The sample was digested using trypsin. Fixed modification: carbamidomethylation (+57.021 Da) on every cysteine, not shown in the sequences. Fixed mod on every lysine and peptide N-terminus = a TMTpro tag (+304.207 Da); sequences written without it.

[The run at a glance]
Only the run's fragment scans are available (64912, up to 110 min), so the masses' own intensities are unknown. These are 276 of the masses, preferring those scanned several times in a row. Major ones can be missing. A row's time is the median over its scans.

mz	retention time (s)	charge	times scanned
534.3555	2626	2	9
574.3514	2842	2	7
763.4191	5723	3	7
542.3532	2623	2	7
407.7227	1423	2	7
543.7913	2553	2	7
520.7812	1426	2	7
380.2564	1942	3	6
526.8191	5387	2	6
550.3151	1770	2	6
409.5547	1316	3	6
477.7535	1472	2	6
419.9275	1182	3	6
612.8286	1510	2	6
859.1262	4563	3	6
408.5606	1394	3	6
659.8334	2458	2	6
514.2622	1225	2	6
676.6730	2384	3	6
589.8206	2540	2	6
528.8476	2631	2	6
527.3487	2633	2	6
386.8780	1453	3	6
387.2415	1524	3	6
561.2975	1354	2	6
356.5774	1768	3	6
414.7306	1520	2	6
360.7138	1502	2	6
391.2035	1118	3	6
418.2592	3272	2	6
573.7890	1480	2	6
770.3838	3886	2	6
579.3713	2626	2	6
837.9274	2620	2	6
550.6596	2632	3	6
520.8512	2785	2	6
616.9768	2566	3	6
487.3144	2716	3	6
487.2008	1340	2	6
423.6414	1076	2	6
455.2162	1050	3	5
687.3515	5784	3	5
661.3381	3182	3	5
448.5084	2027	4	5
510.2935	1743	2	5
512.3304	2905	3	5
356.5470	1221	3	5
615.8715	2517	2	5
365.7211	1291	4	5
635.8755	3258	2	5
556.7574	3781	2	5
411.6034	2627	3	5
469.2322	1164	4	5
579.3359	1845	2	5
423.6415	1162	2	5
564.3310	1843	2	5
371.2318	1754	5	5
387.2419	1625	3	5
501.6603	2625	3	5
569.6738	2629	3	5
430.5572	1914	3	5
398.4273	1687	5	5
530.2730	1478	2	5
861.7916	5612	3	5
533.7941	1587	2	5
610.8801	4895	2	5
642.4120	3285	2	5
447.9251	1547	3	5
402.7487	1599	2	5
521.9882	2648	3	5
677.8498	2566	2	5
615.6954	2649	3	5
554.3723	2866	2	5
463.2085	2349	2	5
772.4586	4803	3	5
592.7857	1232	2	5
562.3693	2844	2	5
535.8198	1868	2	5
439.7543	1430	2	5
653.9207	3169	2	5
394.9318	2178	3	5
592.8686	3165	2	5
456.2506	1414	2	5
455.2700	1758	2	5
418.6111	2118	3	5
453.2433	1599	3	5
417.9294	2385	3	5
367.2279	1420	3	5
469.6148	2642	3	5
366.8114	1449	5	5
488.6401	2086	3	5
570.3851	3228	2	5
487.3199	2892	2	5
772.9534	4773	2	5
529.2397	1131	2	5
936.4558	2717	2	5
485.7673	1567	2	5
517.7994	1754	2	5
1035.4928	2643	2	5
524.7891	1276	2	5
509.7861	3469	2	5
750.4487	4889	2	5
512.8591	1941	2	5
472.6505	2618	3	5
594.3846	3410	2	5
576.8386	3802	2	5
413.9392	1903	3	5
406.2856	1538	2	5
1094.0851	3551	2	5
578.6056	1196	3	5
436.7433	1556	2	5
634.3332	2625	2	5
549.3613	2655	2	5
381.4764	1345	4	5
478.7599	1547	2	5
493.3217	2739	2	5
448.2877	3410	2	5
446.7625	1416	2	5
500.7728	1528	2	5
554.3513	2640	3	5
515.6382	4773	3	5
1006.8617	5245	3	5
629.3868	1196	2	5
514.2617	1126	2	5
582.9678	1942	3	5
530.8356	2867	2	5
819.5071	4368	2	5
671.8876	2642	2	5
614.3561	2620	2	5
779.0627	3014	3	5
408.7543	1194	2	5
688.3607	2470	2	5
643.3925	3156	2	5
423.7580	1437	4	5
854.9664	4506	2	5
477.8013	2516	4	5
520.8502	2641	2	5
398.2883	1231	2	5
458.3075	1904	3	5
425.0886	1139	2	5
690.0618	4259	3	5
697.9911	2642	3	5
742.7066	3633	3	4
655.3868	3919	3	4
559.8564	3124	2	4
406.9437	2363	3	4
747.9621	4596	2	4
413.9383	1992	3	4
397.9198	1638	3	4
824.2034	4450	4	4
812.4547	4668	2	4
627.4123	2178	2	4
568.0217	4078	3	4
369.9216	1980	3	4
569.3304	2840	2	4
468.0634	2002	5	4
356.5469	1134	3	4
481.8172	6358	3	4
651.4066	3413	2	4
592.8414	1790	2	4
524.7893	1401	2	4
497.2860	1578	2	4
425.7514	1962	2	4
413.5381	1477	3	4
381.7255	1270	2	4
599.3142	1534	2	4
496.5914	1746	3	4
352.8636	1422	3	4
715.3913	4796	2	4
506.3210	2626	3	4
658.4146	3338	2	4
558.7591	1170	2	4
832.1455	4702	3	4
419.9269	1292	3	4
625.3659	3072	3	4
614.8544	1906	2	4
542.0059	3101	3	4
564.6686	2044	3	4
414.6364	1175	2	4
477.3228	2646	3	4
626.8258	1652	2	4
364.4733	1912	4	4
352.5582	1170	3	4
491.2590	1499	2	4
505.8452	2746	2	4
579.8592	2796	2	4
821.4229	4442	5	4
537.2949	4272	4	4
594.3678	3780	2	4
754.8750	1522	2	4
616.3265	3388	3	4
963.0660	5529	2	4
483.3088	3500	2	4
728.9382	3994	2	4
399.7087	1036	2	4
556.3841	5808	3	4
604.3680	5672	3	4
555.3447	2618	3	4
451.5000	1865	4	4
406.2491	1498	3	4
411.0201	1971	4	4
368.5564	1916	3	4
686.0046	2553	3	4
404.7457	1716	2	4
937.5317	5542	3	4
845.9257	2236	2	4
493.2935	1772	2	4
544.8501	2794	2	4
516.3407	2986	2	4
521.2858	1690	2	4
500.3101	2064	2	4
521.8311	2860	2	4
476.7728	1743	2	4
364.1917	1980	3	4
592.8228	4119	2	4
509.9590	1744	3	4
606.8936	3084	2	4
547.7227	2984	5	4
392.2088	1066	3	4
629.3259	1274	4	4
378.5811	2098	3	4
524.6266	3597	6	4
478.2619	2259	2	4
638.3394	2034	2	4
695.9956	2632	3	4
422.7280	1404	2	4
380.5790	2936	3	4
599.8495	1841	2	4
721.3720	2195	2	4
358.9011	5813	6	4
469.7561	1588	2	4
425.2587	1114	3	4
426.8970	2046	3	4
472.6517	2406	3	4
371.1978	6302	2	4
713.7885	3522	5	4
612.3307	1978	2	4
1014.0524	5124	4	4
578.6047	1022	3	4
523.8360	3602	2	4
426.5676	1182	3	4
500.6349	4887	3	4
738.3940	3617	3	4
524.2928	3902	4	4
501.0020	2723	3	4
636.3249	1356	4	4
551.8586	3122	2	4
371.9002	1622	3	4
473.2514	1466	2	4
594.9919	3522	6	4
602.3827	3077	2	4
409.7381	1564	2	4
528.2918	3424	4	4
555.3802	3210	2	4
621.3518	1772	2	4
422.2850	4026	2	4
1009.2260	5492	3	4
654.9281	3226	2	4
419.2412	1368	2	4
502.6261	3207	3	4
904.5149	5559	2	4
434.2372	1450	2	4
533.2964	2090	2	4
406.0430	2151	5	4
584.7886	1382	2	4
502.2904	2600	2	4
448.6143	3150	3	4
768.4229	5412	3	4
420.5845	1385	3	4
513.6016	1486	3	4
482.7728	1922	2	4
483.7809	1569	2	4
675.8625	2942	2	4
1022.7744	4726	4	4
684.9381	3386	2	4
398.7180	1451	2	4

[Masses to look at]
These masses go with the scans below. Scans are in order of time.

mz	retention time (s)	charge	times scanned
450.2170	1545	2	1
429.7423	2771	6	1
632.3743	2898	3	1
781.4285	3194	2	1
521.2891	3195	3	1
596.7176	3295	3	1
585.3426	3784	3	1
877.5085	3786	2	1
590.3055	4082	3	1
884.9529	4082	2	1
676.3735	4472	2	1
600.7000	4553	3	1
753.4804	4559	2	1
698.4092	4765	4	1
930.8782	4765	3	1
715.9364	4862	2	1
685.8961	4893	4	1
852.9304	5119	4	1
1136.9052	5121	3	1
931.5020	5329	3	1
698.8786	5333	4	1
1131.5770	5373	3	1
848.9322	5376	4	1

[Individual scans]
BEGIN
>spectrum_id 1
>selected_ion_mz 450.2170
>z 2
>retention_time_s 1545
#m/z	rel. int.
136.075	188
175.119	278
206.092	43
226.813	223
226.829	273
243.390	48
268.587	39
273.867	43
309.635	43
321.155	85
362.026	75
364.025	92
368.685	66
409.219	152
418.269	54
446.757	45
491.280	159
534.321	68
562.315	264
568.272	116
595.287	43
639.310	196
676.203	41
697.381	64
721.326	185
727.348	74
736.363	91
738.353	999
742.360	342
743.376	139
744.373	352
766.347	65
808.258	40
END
First choice: no reliable match

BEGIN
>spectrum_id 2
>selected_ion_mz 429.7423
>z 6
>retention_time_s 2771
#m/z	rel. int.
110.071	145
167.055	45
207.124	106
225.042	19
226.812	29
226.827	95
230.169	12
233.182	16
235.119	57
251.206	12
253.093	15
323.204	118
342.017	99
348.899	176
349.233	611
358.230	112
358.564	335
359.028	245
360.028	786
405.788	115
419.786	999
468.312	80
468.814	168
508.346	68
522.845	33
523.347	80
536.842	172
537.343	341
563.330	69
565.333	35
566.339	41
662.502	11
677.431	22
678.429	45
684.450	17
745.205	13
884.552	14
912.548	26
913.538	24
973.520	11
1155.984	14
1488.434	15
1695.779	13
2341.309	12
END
First choice: no peptide assigned

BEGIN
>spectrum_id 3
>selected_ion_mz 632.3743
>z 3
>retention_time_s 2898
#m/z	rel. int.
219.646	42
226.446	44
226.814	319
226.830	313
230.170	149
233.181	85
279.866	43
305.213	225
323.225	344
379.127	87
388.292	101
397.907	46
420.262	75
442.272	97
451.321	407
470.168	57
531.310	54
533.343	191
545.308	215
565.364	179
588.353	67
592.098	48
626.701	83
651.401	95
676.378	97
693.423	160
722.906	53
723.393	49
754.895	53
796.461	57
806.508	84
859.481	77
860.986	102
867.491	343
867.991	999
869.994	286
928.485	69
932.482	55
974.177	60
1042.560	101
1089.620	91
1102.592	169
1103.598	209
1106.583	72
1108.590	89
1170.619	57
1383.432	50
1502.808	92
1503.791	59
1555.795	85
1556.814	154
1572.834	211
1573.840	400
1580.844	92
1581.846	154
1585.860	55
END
First choice: DLGSLIADLQNK, 0.80
Explained peaks: 451.321 is y1 | 565.364 is y2 | 693.423 is y3 | 806.508 is y4 | 1089.620 is b8 | 626.701 is prec-NH3 3+ | 305.213 is whole tag

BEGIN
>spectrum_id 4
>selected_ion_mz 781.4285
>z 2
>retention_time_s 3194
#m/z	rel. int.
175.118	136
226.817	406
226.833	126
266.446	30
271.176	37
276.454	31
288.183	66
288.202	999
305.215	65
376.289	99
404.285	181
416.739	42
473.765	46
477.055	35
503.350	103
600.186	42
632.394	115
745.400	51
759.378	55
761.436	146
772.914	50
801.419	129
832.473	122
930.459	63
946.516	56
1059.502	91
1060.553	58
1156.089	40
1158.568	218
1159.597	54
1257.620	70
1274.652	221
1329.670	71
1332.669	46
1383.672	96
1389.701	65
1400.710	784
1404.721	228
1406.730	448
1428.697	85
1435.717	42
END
First choice: VVEEANNVDIR, 0.99
Explained peaks: 175.118 is y1 | 288.202 is y2 | 801.419 is y7 | 930.459 is y8 | 1059.502 is y9 | 1158.568 is y10 | 404.285 is b1 | 503.350 is b2 | 632.394 is b3 | 761.436 is b4 | 832.473 is b5 | 946.516 is b6 | 1060.553 is b7 | 1274.652 is b9 | 271.176 is y2-NH3 | 1257.620 is b9-NH3 | 376.289 is a1 | 772.914 is prec-NH3 2+ | 305.215 is whole tag

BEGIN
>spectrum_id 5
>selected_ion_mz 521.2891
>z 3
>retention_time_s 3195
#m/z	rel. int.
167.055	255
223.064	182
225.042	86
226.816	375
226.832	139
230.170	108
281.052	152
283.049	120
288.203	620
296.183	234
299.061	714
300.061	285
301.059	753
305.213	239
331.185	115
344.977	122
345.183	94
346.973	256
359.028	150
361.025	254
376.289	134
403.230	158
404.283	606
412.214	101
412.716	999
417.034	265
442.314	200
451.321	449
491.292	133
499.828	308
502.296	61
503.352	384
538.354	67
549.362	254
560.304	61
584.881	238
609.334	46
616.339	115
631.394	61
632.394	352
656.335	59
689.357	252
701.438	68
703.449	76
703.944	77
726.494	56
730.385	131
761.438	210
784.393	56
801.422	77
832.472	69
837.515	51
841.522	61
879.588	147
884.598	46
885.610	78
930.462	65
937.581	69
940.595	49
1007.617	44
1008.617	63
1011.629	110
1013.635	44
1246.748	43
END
The same neutral mass as scan 4, at another charge and at about the same time. The peaks in common include that scan's b1, b2, b3, b4, b5, y2, y7 and y8.
First choice: VVEEANNVDIR, 0.99
Explained peaks: 288.203 is y2 | 403.230 is y3 | 502.296 is y4 | 616.339 is y5 | 730.385 is y6 | 801.422 is y7 | 930.462 is y8 | 404.283 is b1 | 503.352 is b2 | 632.394 is b3 | 761.438 is b4 | 832.472 is b5 | 784.393 is y7-NH3 | 376.289 is a1 | 305.213 is whole tag

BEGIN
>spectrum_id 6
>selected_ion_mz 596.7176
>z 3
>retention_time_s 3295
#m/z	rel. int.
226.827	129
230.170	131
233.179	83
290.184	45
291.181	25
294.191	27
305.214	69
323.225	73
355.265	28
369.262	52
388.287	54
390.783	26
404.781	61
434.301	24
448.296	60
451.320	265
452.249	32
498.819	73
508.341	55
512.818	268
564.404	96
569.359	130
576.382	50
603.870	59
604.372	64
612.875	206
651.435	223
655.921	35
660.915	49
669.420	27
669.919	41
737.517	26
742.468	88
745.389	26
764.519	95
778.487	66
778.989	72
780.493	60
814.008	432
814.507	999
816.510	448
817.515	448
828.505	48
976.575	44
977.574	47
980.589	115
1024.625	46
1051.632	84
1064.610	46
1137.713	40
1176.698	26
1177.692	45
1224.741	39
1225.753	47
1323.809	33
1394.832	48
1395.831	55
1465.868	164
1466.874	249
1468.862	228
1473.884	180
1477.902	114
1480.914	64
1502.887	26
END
First choice: KASEISIK, 0.99
Explained peaks: 451.320 is y1 | 564.404 is y2 | 651.435 is y3 | 764.519 is y4 | 980.589 is y6 | 1051.632 is y7 | 737.517 is b1 | 369.262 is b1 2+ | 404.781 is b2 2+ | 448.296 is b3 2+ | 1024.625 is b4 | 512.818 is b4 2+ | 1137.713 is b5 | 569.359 is b5 2+ | 1224.741 is b6 | 612.875 is b6 2+ | 669.420 is b7 2+ | 603.870 is b6-H2O 2+ | 305.214 is whole tag | 604.372 is b6-H2O 2+ 13C | 669.919 is b7 2+ 13C | 1225.753 is b6 13C

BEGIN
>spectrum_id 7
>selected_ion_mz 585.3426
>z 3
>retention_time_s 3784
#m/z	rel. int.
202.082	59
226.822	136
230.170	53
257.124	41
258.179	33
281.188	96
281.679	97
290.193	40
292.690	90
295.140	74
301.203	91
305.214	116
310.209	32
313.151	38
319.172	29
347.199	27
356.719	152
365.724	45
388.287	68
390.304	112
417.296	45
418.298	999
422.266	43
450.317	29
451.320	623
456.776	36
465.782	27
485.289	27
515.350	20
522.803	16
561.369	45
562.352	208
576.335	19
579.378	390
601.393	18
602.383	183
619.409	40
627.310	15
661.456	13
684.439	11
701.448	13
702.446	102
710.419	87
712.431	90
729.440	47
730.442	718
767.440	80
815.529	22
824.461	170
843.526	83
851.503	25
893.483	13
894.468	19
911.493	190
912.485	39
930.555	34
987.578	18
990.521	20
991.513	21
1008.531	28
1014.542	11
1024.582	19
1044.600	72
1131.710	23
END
First choice: LPSQISGGMQK, 0.99
Explained peaks: 451.320 is y1 | 579.378 is y2 | 290.193 is y2 2+ | 710.419 is y3 | 767.440 is y4 | 824.461 is y5 | 911.493 is y6 | 1024.582 is y7 | 418.298 is b1 | 515.350 is b2 | 602.383 is b3 | 730.442 is b4 | 843.526 is b5 | 930.555 is b6 | 987.578 is b7 | 1044.600 is b8 | 561.369 is y2-H2O | 562.352 is y2-NH3 | 281.679 is y2-NH3 2+ | 347.199 is y3-NH3 2+ | 893.483 is y6-H2O | 894.468 is y6-NH3 | 712.431 is b4-H2O | 390.304 is a1 | 702.446 is a4 | 815.529 is a5 | 202.082 is int(SGG) | 295.140 is int(PSQ-H2O) | 313.151 is int(PSQ) | 305.214 is whole tag

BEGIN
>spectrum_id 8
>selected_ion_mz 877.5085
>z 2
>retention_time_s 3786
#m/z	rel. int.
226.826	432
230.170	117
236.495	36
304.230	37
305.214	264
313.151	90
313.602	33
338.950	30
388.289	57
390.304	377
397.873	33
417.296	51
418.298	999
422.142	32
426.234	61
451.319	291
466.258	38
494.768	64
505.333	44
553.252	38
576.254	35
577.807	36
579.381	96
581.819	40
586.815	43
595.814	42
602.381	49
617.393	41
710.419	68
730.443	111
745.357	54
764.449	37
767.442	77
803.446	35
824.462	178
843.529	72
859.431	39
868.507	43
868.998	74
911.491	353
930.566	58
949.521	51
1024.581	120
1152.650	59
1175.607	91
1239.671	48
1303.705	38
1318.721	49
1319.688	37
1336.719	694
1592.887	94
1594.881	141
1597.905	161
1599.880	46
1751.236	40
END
The same neutral mass as scan 7, in a different charge state and at about the same time. Shared peaks include scan 7's b6, y1, y2, y3, y4, y5, y6 and y7.
First choice: LPSQISGGMQK, 0.99
Explained peaks: 451.319 is y1 | 579.381 is y2 | 710.419 is y3 | 767.442 is y4 | 824.462 is y5 | 911.491 is y6 | 1024.581 is y7 | 1152.650 is y8 | 1239.671 is y9 | 1336.719 is y10 | 418.298 is b1 | 602.381 is b3 | 730.443 is b4 | 843.529 is b5 | 930.566 is b6 | 1303.705 is b10 | 1318.721 is y10-H2O | 1319.688 is y10-NH3 | 390.304 is a1 | 868.507 is prec-H2O 2+ | 868.998 is prec-NH3 2+ | 313.151 is int(PSQ) | 426.234 is int(PSQI) | 305.214 is whole tag

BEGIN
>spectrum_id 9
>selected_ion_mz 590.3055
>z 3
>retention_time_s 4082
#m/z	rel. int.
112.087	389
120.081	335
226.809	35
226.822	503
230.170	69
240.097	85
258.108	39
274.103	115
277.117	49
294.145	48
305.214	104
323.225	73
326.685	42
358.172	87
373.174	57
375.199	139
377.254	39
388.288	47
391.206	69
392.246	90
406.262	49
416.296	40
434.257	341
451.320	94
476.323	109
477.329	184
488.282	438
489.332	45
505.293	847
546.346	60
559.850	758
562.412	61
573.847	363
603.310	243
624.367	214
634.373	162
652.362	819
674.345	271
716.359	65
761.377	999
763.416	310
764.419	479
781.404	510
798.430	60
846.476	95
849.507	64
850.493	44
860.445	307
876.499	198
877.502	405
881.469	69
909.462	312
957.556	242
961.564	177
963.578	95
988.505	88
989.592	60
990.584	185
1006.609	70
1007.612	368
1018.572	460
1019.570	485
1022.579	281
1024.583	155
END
First choice: EAFEQVSADIAER, 0.99
Explained peaks: 375.199 is y3 | 488.282 is y4 | 603.310 is y5 | 674.345 is y6 | 761.377 is y7 | 860.445 is y8 | 988.505 is y9 | 434.257 is b1 | 505.293 is b2 | 652.362 is b3 | 781.404 is b4 | 909.462 is b5 | 358.172 is y3-NH3 | 406.262 is a1 | 624.367 is a3 | 881.469 is a5 | 240.097 is int(EQ-H2O) | 258.108 is int(EQ) | 274.103 is int(SAD) | 277.117 is int(FE) | 373.174 is int(VSAD) | 112.087 is imm R-NH3 | 120.081 is imm F | 305.214 is whole tag

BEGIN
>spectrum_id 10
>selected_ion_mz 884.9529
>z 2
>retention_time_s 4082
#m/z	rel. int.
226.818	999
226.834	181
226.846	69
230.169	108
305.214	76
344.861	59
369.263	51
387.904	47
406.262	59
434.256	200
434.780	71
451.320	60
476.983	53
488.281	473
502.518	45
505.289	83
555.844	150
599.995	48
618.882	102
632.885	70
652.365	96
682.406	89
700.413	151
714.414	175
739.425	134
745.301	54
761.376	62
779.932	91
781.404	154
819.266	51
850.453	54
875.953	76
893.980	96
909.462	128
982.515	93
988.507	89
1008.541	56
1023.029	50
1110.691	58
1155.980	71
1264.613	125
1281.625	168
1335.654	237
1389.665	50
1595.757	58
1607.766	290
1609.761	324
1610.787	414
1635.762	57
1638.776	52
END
Same neutral mass as scan 9, at another charge and at about the same time. Recurring here: scan 9's b1, b2, b3, b4, b5, y4, y7 and y9.
First choice: EAFEQVSADIAER, 0.99
Explained peaks: 488.281 is y4 | 761.376 is y7 | 988.507 is y9 | 1264.613 is y11 | 1335.654 is y12 | 434.256 is b1 | 505.289 is b2 | 652.365 is b3 | 781.404 is b4 | 909.462 is b5 | 1008.541 is b6 | 1281.625 is b9 | 406.262 is a1 | 875.953 is prec-H2O 2+ | 305.214 is whole tag

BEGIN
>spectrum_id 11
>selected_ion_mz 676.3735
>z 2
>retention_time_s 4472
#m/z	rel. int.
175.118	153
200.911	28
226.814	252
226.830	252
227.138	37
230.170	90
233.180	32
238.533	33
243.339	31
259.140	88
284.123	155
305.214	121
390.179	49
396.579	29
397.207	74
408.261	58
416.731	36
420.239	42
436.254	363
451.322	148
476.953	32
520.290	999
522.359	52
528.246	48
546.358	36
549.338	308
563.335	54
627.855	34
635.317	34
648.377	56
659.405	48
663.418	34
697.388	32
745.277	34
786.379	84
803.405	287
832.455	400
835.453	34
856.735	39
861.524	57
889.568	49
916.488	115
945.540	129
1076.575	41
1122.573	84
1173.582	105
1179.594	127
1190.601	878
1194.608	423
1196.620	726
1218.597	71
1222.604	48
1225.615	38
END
First choice: MLPADLMTR, 0.99
Explained peaks: 175.118 is y1 | 520.290 is y4 | 635.317 is y5 | 803.405 is y7 | 916.488 is y8 | 436.254 is b1 | 549.338 is b2 | 832.455 is b5 | 945.540 is b6 | 1076.575 is b7 | 259.140 is y2-NH3 | 390.179 is y3-NH3 | 786.379 is y7-NH3 | 408.261 is a1 | 284.123 is int(PAD) | 397.207 is int(LPAD) | 528.246 is int(PADLM) | 305.214 is whole tag

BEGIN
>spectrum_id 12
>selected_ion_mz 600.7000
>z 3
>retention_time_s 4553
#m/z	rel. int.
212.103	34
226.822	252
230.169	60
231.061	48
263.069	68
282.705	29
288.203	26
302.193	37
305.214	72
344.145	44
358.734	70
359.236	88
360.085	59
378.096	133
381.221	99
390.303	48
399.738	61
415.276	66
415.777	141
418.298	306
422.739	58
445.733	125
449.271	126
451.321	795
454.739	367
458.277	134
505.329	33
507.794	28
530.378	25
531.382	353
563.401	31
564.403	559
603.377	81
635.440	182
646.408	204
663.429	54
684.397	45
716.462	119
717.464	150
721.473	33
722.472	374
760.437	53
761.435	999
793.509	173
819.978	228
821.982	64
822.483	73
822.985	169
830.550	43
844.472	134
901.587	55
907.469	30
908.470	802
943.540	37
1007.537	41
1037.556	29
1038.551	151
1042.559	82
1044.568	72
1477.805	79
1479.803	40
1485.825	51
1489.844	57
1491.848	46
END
First choice: not identified

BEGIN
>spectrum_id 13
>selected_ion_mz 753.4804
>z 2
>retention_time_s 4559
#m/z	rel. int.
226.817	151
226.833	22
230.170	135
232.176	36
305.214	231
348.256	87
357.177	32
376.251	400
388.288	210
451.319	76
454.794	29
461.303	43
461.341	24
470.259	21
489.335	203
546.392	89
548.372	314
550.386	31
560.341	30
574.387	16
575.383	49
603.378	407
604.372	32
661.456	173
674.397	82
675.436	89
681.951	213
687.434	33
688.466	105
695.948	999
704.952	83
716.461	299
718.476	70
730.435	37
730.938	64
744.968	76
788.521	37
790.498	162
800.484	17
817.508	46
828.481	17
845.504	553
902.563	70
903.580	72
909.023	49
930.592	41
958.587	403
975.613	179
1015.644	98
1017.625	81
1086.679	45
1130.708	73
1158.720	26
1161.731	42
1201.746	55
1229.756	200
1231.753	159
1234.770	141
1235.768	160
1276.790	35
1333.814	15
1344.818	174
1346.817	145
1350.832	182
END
First choice: ALNIELKP, 0.99
Explained peaks: 548.372 is y2 | 661.456 is y3 | 790.498 is y4 | 903.580 is y5 | 1017.625 is y6 | 1130.708 is y7 | 376.251 is b1 | 489.335 is b2 | 603.378 is b3 | 716.461 is b4 | 845.504 is b5 | 958.587 is b6 | 695.948 is b7 2+ | 828.481 is b5-NH3 | 687.434 is b7-NH3 2+ | 348.256 is a1 | 461.341 is a2 | 575.383 is a3 | 688.466 is a4 | 817.508 is a5 | 930.592 is a6 | 744.968 is prec-NH3 2+ | 357.177 is int(NIE) | 470.259 is int(LNIE) | 546.392 is int(LK) | 675.436 is int(ELK) | 788.521 is int(IELK) | 305.214 is whole tag

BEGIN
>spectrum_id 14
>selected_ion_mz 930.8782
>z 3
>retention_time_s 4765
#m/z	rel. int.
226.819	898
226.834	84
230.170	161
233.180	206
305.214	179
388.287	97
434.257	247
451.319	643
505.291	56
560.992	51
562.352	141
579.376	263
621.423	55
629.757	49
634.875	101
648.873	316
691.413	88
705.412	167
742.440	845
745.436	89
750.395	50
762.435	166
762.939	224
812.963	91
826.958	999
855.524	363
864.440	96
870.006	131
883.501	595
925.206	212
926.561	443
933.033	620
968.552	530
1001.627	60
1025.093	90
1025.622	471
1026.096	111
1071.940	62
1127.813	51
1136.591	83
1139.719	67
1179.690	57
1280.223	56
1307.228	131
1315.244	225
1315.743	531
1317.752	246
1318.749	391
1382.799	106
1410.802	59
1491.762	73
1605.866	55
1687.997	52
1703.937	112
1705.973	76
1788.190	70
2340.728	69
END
First choice: ESTQNKLNEIVAIYQK, 0.99
Explained peaks: 451.319 is y1 | 579.376 is y2 | 742.440 is y3 | 855.524 is y4 | 926.561 is y5 | 1025.622 is y6 | 434.257 is b1 | 750.395 is b4 | 864.440 is b5 | 648.873 is b6 2+ | 705.412 is b7 2+ | 762.435 is b8 2+ | 826.958 is b9 2+ | 883.501 is b10 2+ | 933.033 is b11 2+ | 968.552 is b12 2+ | 1025.093 is b13 2+ | 562.352 is y2-NH3 | 925.206 is prec-NH3 3+ | 305.214 is whole tag | 762.939 is b8 2+ 13C

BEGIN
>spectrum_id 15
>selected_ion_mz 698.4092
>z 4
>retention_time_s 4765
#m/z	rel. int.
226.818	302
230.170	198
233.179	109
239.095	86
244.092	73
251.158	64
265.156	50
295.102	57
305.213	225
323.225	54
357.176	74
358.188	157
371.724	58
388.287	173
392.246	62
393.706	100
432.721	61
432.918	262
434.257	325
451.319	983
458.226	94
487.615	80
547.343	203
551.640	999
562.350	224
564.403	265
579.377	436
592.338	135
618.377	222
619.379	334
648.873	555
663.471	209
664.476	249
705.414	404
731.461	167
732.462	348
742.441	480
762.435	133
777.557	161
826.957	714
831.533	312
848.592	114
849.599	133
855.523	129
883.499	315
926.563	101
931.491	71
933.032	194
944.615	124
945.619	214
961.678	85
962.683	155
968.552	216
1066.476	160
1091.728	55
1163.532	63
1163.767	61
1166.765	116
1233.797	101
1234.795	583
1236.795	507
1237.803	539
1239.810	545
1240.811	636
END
The same neutral mass as scan 14, in a different charge state and at about the same time. Recurring here: scan 14's b10 2+, b11 2+, b12 2+, y1, y2, y3, y4 and y5.
First choice: ESTQNKLNEIVAIYQK, 0.99
Explained peaks: 451.319 is y1 | 579.377 is y2 | 742.441 is y3 | 371.724 is y3 2+ | 855.523 is y4 | 926.563 is y5 | 434.257 is b1 | 648.873 is b6 2+ | 705.414 is b7 2+ | 762.435 is b8 2+ | 826.957 is b9 2+ | 883.499 is b10 2+ | 933.032 is b11 2+ | 968.552 is b12 2+ | 562.350 is y2-NH3 | 357.176 is int(LNE) | 305.213 is whole tag

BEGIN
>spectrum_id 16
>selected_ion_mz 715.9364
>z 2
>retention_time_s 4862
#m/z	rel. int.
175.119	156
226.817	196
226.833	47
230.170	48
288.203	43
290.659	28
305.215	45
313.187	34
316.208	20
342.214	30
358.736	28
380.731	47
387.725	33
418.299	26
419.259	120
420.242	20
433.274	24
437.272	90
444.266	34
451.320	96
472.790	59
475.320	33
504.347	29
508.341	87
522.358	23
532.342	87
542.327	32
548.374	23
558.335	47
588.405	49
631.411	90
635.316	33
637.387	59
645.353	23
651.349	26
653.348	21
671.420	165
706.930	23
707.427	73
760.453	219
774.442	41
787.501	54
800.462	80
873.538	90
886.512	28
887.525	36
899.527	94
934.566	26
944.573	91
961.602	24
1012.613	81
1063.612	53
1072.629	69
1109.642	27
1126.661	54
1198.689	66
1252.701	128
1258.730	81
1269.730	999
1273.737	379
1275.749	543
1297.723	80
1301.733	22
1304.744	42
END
First choice: NLVELAQLAR, 0.99
Explained peaks: 175.119 is y1 | 558.335 is y5 | 671.420 is y6 | 800.462 is y7 | 899.527 is y8 | 1012.613 is y9 | 419.259 is b1 | 532.342 is b2 | 631.411 is b3 | 760.453 is b4 | 873.538 is b5 | 944.573 is b6 | 1072.629 is b7 | 342.214 is y3-NH3 | 504.347 is a2 | 706.930 is prec-H2O 2+ | 707.427 is prec-NH3 2+ | 313.187 is int(LAQ) | 305.215 is whole tag
Likely also present: LGIQAFEPVLHEGK (3+, m/z 716.09): 451.320 is y1 | 475.320 is b2 | 508.341 is y2 | 588.405 is b3 | 637.387 is y3 | 774.442 is y4 | 787.501 is b5 | 887.525 is y5 | 934.566 is b6 | 1063.612 is b7

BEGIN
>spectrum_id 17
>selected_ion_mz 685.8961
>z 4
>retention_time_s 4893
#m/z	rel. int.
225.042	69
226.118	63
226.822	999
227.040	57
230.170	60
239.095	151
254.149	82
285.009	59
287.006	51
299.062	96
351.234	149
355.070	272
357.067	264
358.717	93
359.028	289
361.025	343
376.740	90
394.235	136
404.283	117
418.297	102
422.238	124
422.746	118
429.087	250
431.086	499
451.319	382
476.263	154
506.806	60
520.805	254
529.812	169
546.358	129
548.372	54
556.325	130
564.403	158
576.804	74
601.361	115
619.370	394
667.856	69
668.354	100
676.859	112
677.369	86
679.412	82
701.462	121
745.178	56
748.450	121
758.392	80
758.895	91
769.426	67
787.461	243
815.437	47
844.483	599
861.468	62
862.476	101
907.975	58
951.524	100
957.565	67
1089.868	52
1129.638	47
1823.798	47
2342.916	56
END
First choice: LQPHNEESLYLQGLIHLK, 0.90
Explained peaks: 451.319 is y1 | 564.403 is y2 | 701.462 is y3 | 351.234 is y3 2+ | 418.297 is b1 | 546.358 is b2 | 576.804 is b7 2+ | 676.859 is b9 2+ | 758.392 is b10 2+ | 667.856 is b9-H2O 2+ | 668.354 is b9-H2O 2+ 13C | 758.895 is b10 2+ 13C

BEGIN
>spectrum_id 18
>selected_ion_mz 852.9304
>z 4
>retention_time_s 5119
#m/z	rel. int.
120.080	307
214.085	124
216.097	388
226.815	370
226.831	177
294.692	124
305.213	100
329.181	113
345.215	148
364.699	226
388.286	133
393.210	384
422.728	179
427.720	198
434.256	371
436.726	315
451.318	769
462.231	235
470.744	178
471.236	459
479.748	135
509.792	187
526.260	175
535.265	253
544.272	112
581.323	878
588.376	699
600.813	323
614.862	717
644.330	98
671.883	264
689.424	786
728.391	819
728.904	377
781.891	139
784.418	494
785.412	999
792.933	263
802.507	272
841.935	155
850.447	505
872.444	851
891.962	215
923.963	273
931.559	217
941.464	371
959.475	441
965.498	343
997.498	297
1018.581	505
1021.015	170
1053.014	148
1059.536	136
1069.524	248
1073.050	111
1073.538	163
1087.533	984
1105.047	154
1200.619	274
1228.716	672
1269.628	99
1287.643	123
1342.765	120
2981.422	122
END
First choice: EFFGSSQLSQFM(+15.99)DQNNPLSEITHK, 0.99
Explained peaks: 451.318 is y1 | 588.376 is y2 | 294.692 is y2 2+ | 689.424 is y3 | 345.215 is y3 2+ | 802.507 is y4 | 1018.581 is y6 | 509.792 is y6 2+ | 1228.716 is y8 | 614.862 is y8 2+ | 1342.765 is y9 | 671.883 is y9 2+ | 728.904 is y10 2+ | 792.933 is y11 2+ | 850.447 is y12 2+ | 923.963 is y13 2+ | 997.498 is y14 2+ | 1105.047 is y16 2+ | 434.256 is b1 | 581.323 is b2 | 728.391 is b3 | 785.412 is b4 | 872.444 is b5 | 959.475 is b6 | 1087.533 is b7 | 1200.619 is b8 | 1287.643 is b9 | 784.418 is y11-NH3 2+ | 841.935 is y12-NH3 2+ | 891.962 is y13-CH4SO 2+ | 965.498 is y14-CH4SO 2+ | 1053.014 is y15-NH3 2+ | 1073.050 is y16-CH4SO 2+ | 941.464 is b6-H2O | 1069.524 is b7-H2O | 1269.628 is b9-H2O | 1059.536 is a7 | 216.097 is int(SQ) | 329.181 is int(SQL) | 120.080 is imm F | 305.213 is whole tag

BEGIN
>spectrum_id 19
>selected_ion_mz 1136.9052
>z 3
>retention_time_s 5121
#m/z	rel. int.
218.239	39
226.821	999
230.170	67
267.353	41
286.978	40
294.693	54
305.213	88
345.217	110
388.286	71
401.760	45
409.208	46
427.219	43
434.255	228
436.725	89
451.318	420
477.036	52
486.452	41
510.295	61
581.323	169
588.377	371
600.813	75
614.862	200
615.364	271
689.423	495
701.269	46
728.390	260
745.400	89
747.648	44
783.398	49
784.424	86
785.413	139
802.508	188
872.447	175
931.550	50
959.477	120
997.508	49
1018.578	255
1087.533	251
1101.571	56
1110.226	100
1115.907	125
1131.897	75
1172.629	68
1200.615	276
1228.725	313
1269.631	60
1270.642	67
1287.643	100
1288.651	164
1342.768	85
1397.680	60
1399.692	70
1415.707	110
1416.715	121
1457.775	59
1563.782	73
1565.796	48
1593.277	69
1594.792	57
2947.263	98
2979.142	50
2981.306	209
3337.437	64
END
Same neutral mass as scan 18, at another charge and at about the same time. The peaks in common include scan 18's y3, y3 2+, y4, y6, y8, y8 2+, y9 and y14 2+.
First choice: EFFGSSQLSQFM(+15.99)DQNNPLSEITHK, 0.99
Explained peaks: 451.318 is y1 | 588.377 is y2 | 294.693 is y2 2+ | 689.423 is y3 | 345.217 is y3 2+ | 802.508 is y4 | 401.760 is y4 2+ | 931.550 is y5 | 1018.578 is y6 | 1228.725 is y8 | 614.862 is y8 2+ | 1342.768 is y9 | 997.508 is y14 2+ | 434.255 is b1 | 581.323 is b2 | 728.390 is b3 | 785.413 is b4 | 872.447 is b5 | 959.477 is b6 | 1087.533 is b7 | 1200.615 is b8 | 1287.643 is b9 | 1415.707 is b10 | 784.424 is y11-NH3 2+ | 1269.631 is b9-H2O | 1172.629 is a8 | 427.219 is int(PLSE) | 305.213 is whole tag | 615.364 is y8 2+ 13C | 1270.642 is b9-H2O 13C | 1416.715 is b10 13C

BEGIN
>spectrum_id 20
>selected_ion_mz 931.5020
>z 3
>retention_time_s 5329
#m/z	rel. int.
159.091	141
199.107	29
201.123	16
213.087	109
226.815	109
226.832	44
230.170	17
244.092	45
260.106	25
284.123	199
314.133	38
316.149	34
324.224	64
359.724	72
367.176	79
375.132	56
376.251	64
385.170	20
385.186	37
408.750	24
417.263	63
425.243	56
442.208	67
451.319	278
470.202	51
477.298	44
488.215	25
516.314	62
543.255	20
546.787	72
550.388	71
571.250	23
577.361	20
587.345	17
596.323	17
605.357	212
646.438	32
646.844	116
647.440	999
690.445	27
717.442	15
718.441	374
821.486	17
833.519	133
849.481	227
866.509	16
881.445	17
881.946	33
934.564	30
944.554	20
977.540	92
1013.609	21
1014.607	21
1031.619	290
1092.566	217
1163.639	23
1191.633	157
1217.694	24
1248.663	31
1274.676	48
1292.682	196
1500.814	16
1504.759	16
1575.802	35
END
First choice: ATQLMQDVTPDAWPTWPVK, 0.99
Explained peaks: 451.319 is y1 | 550.388 is y2 | 647.440 is y3 | 324.224 is y3 2+ | 833.519 is y4 | 417.263 is y4 2+ | 934.564 is y5 | 1031.619 is y6 | 516.314 is y6 2+ | 1217.694 is y7 | 1500.814 is y10 | 376.251 is b1 | 477.298 is b2 | 605.357 is b3 | 718.441 is b4 | 849.481 is b5 | 977.540 is b6 | 1092.566 is b7 | 1191.633 is b8 | 1292.682 is b9 | 1504.759 is b11 | 1575.802 is b12 | 408.750 is y4-NH3 2+ | 1013.609 is y6-H2O | 587.345 is b3-H2O | 1274.676 is b9-H2O | 577.361 is a3 | 690.445 is a4 | 821.486 is a5 | 1163.639 is a8 | 199.107 is int(TP) | 201.123 is int(VT) | 213.087 is int(PD) | 244.092 is int(QD) | 260.106 is int(MQ) | 284.123 is int(PDA) | 314.133 is int(TPD) | 316.149 is int(DVT) | 367.176 is int(WPT-H2O) | 375.132 is int(MQD) | 385.170 is int(TPDA) | 385.186 is int(WPT) | 470.202 is int(PDAW) | 488.215 is int(LMQD) | 159.091 is imm W | 1014.607 is y6-H2O 13C

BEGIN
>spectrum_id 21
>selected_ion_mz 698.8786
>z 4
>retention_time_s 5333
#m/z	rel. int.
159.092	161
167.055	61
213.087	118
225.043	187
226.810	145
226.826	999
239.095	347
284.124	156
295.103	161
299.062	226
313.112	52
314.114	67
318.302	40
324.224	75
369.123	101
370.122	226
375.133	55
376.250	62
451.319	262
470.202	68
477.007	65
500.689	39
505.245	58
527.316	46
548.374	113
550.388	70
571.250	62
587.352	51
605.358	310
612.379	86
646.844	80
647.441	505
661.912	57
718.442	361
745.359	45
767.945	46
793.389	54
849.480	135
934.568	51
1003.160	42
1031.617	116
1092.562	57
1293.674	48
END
The same neutral mass as scan 20, in a different charge state and at about the same time. Recurring here: that scan's b5, b7, y1, y2, y3, y3 2+, y5 and y6.
First choice: ATQLMQDVTPDAWPTWPVK, 0.99
Explained peaks: 451.319 is y1 | 550.388 is y2 | 647.441 is y3 | 324.224 is y3 2+ | 934.568 is y5 | 1031.617 is y6 | 376.250 is b1 | 605.358 is b3 | 718.442 is b4 | 849.480 is b5 | 1092.562 is b7 | 587.352 is b3-H2O | 284.124 is int(PDA) | 375.133 is int(MQD) | 470.202 is int(PDAW) | 159.092 is imm W

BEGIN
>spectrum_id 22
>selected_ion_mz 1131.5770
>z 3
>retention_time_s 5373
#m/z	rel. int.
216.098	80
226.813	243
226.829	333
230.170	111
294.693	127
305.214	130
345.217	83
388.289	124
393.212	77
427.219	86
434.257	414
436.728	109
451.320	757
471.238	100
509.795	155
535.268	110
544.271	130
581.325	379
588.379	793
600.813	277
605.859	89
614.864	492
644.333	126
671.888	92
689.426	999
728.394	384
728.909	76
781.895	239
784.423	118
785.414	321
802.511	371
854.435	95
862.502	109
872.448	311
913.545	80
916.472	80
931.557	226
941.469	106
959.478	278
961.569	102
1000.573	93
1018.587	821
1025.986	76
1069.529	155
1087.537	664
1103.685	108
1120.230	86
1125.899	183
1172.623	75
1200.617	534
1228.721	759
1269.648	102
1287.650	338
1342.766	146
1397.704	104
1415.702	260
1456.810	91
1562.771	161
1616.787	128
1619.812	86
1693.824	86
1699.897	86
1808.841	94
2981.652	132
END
Relative to scan 18, this peptide measures about 15.98 Da lighter. Shared peaks include that scan's y4, y6, y6 2+, y8, y8 2+, y9, y9 2+ and y10 2+.
First choice: EFFGSSQLSQFMDQNNPLSEITHK, 0.99
Explained peaks: 451.320 is y1 | 588.379 is y2 | 294.693 is y2 2+ | 689.426 is y3 | 345.217 is y3 2+ | 802.511 is y4 | 931.557 is y5 | 1018.587 is y6 | 509.795 is y6 2+ | 1228.721 is y8 | 614.864 is y8 2+ | 1342.766 is y9 | 671.888 is y9 2+ | 1456.810 is y10 | 728.909 is y10 2+ | 1699.897 is y12 | 434.257 is b1 | 581.325 is b2 | 728.394 is b3 | 785.414 is b4 | 872.448 is b5 | 959.478 is b6 | 1087.537 is b7 | 1200.617 is b8 | 1287.650 is b9 | 1415.702 is b10 | 1562.771 is b11 | 1693.824 is b12 | 1808.841 is b13 | 913.545 is y5-H2O | 1000.573 is y6-H2O | 605.859 is y8-H2O 2+ | 784.423 is y11-NH3 2+ | 854.435 is b5-H2O | 941.469 is b6-H2O | 1069.529 is b7-H2O | 1269.648 is b9-H2O | 1397.704 is b10-H2O | 1172.623 is a8 | 1125.899 is prec-NH3 3+ | 216.098 is int(SQ) | 427.219 is int(PLSE) | 305.214 is whole tag

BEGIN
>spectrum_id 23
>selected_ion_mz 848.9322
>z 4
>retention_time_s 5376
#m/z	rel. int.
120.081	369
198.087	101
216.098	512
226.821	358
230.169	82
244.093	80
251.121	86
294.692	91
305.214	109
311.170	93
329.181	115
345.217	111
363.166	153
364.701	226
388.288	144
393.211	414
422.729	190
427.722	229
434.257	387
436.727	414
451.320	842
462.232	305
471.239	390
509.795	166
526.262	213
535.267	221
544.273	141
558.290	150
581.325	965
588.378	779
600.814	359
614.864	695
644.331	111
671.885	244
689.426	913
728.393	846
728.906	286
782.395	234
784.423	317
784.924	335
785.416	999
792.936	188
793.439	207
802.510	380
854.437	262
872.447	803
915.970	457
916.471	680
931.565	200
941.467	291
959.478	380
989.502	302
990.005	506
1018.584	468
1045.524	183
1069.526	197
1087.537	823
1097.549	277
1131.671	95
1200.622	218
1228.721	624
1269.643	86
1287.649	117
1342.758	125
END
The same neutral mass as scan 22, at another charge and at about the same time. The peaks in common include that scan's y4, y6, y6 2+, y8, y8 2+, y9, y9 2+ and y10 2+.
First choice: EFFGSSQLSQFMDQNNPLSEITHK, 0.99
Explained peaks: 451.320 is y1 | 588.378 is y2 | 294.692 is y2 2+ | 689.426 is y3 | 345.217 is y3 2+ | 802.510 is y4 | 1018.584 is y6 | 509.795 is y6 2+ | 1131.671 is y7 | 1228.721 is y8 | 614.864 is y8 2+ | 1342.758 is y9 | 671.885 is y9 2+ | 728.906 is y10 2+ | 792.936 is y11 2+ | 915.970 is y13 2+ | 989.502 is y14 2+ | 434.257 is b1 | 581.325 is b2 | 728.393 is b3 | 785.416 is b4 | 872.447 is b5 | 959.478 is b6 | 1087.537 is b7 | 1200.622 is b8 | 1287.649 is b9 | 784.423 is y11-NH3 2+ | 854.437 is b5-H2O | 941.467 is b6-H2O | 1069.526 is b7-H2O | 1269.643 is b9-H2O | 198.087 is int(SQ-H2O) | 216.098 is int(SQ) | 244.093 is int(DQ) | 311.170 is int(SQL-H2O) | 329.181 is int(SQL) | 363.166 is int(SQF) | 120.081 is imm F | 305.214 is whole tag | 784.924 is y11-NH3 2+ 13C | 793.439 is y11 2+ 13C | 916.471 is y13 2+ 13C | 990.005 is y14 2+ 13C

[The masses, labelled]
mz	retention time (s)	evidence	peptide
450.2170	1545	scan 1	unknown
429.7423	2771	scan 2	unknown
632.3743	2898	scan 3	DLGSLIADLQNK (uncertain)
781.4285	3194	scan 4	VVEEANNVDIR
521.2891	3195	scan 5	VVEEANNVDIR
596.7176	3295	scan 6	KASEISIK
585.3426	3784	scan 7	LPSQISGGMQK
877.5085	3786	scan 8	LPSQISGGMQK
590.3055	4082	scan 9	EAFEQVSADIAER
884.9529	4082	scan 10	EAFEQVSADIAER
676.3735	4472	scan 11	MLPADLMTR
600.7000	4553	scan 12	unknown
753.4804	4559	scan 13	ALNIELKP
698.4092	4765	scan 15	ESTQNKLNEIVAIYQK
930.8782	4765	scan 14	ESTQNKLNEIVAIYQK
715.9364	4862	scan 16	NLVELAQLAR
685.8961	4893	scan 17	LQPHNEESLYLQGLIHLK
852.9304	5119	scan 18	EFFGSSQLSQFM(+15.99)DQNNPLSEITHK
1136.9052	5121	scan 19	EFFGSSQLSQFM(+15.99)DQNNPLSEITHK
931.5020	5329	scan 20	ATQLMQDVTPDAWPTWPVK
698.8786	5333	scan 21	ATQLMQDVTPDAWPTWPVK
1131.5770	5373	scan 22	EFFGSSQLSQFMDQNNPLSEITHK
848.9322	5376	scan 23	EFFGSSQLSQFMDQNNPLSEITHK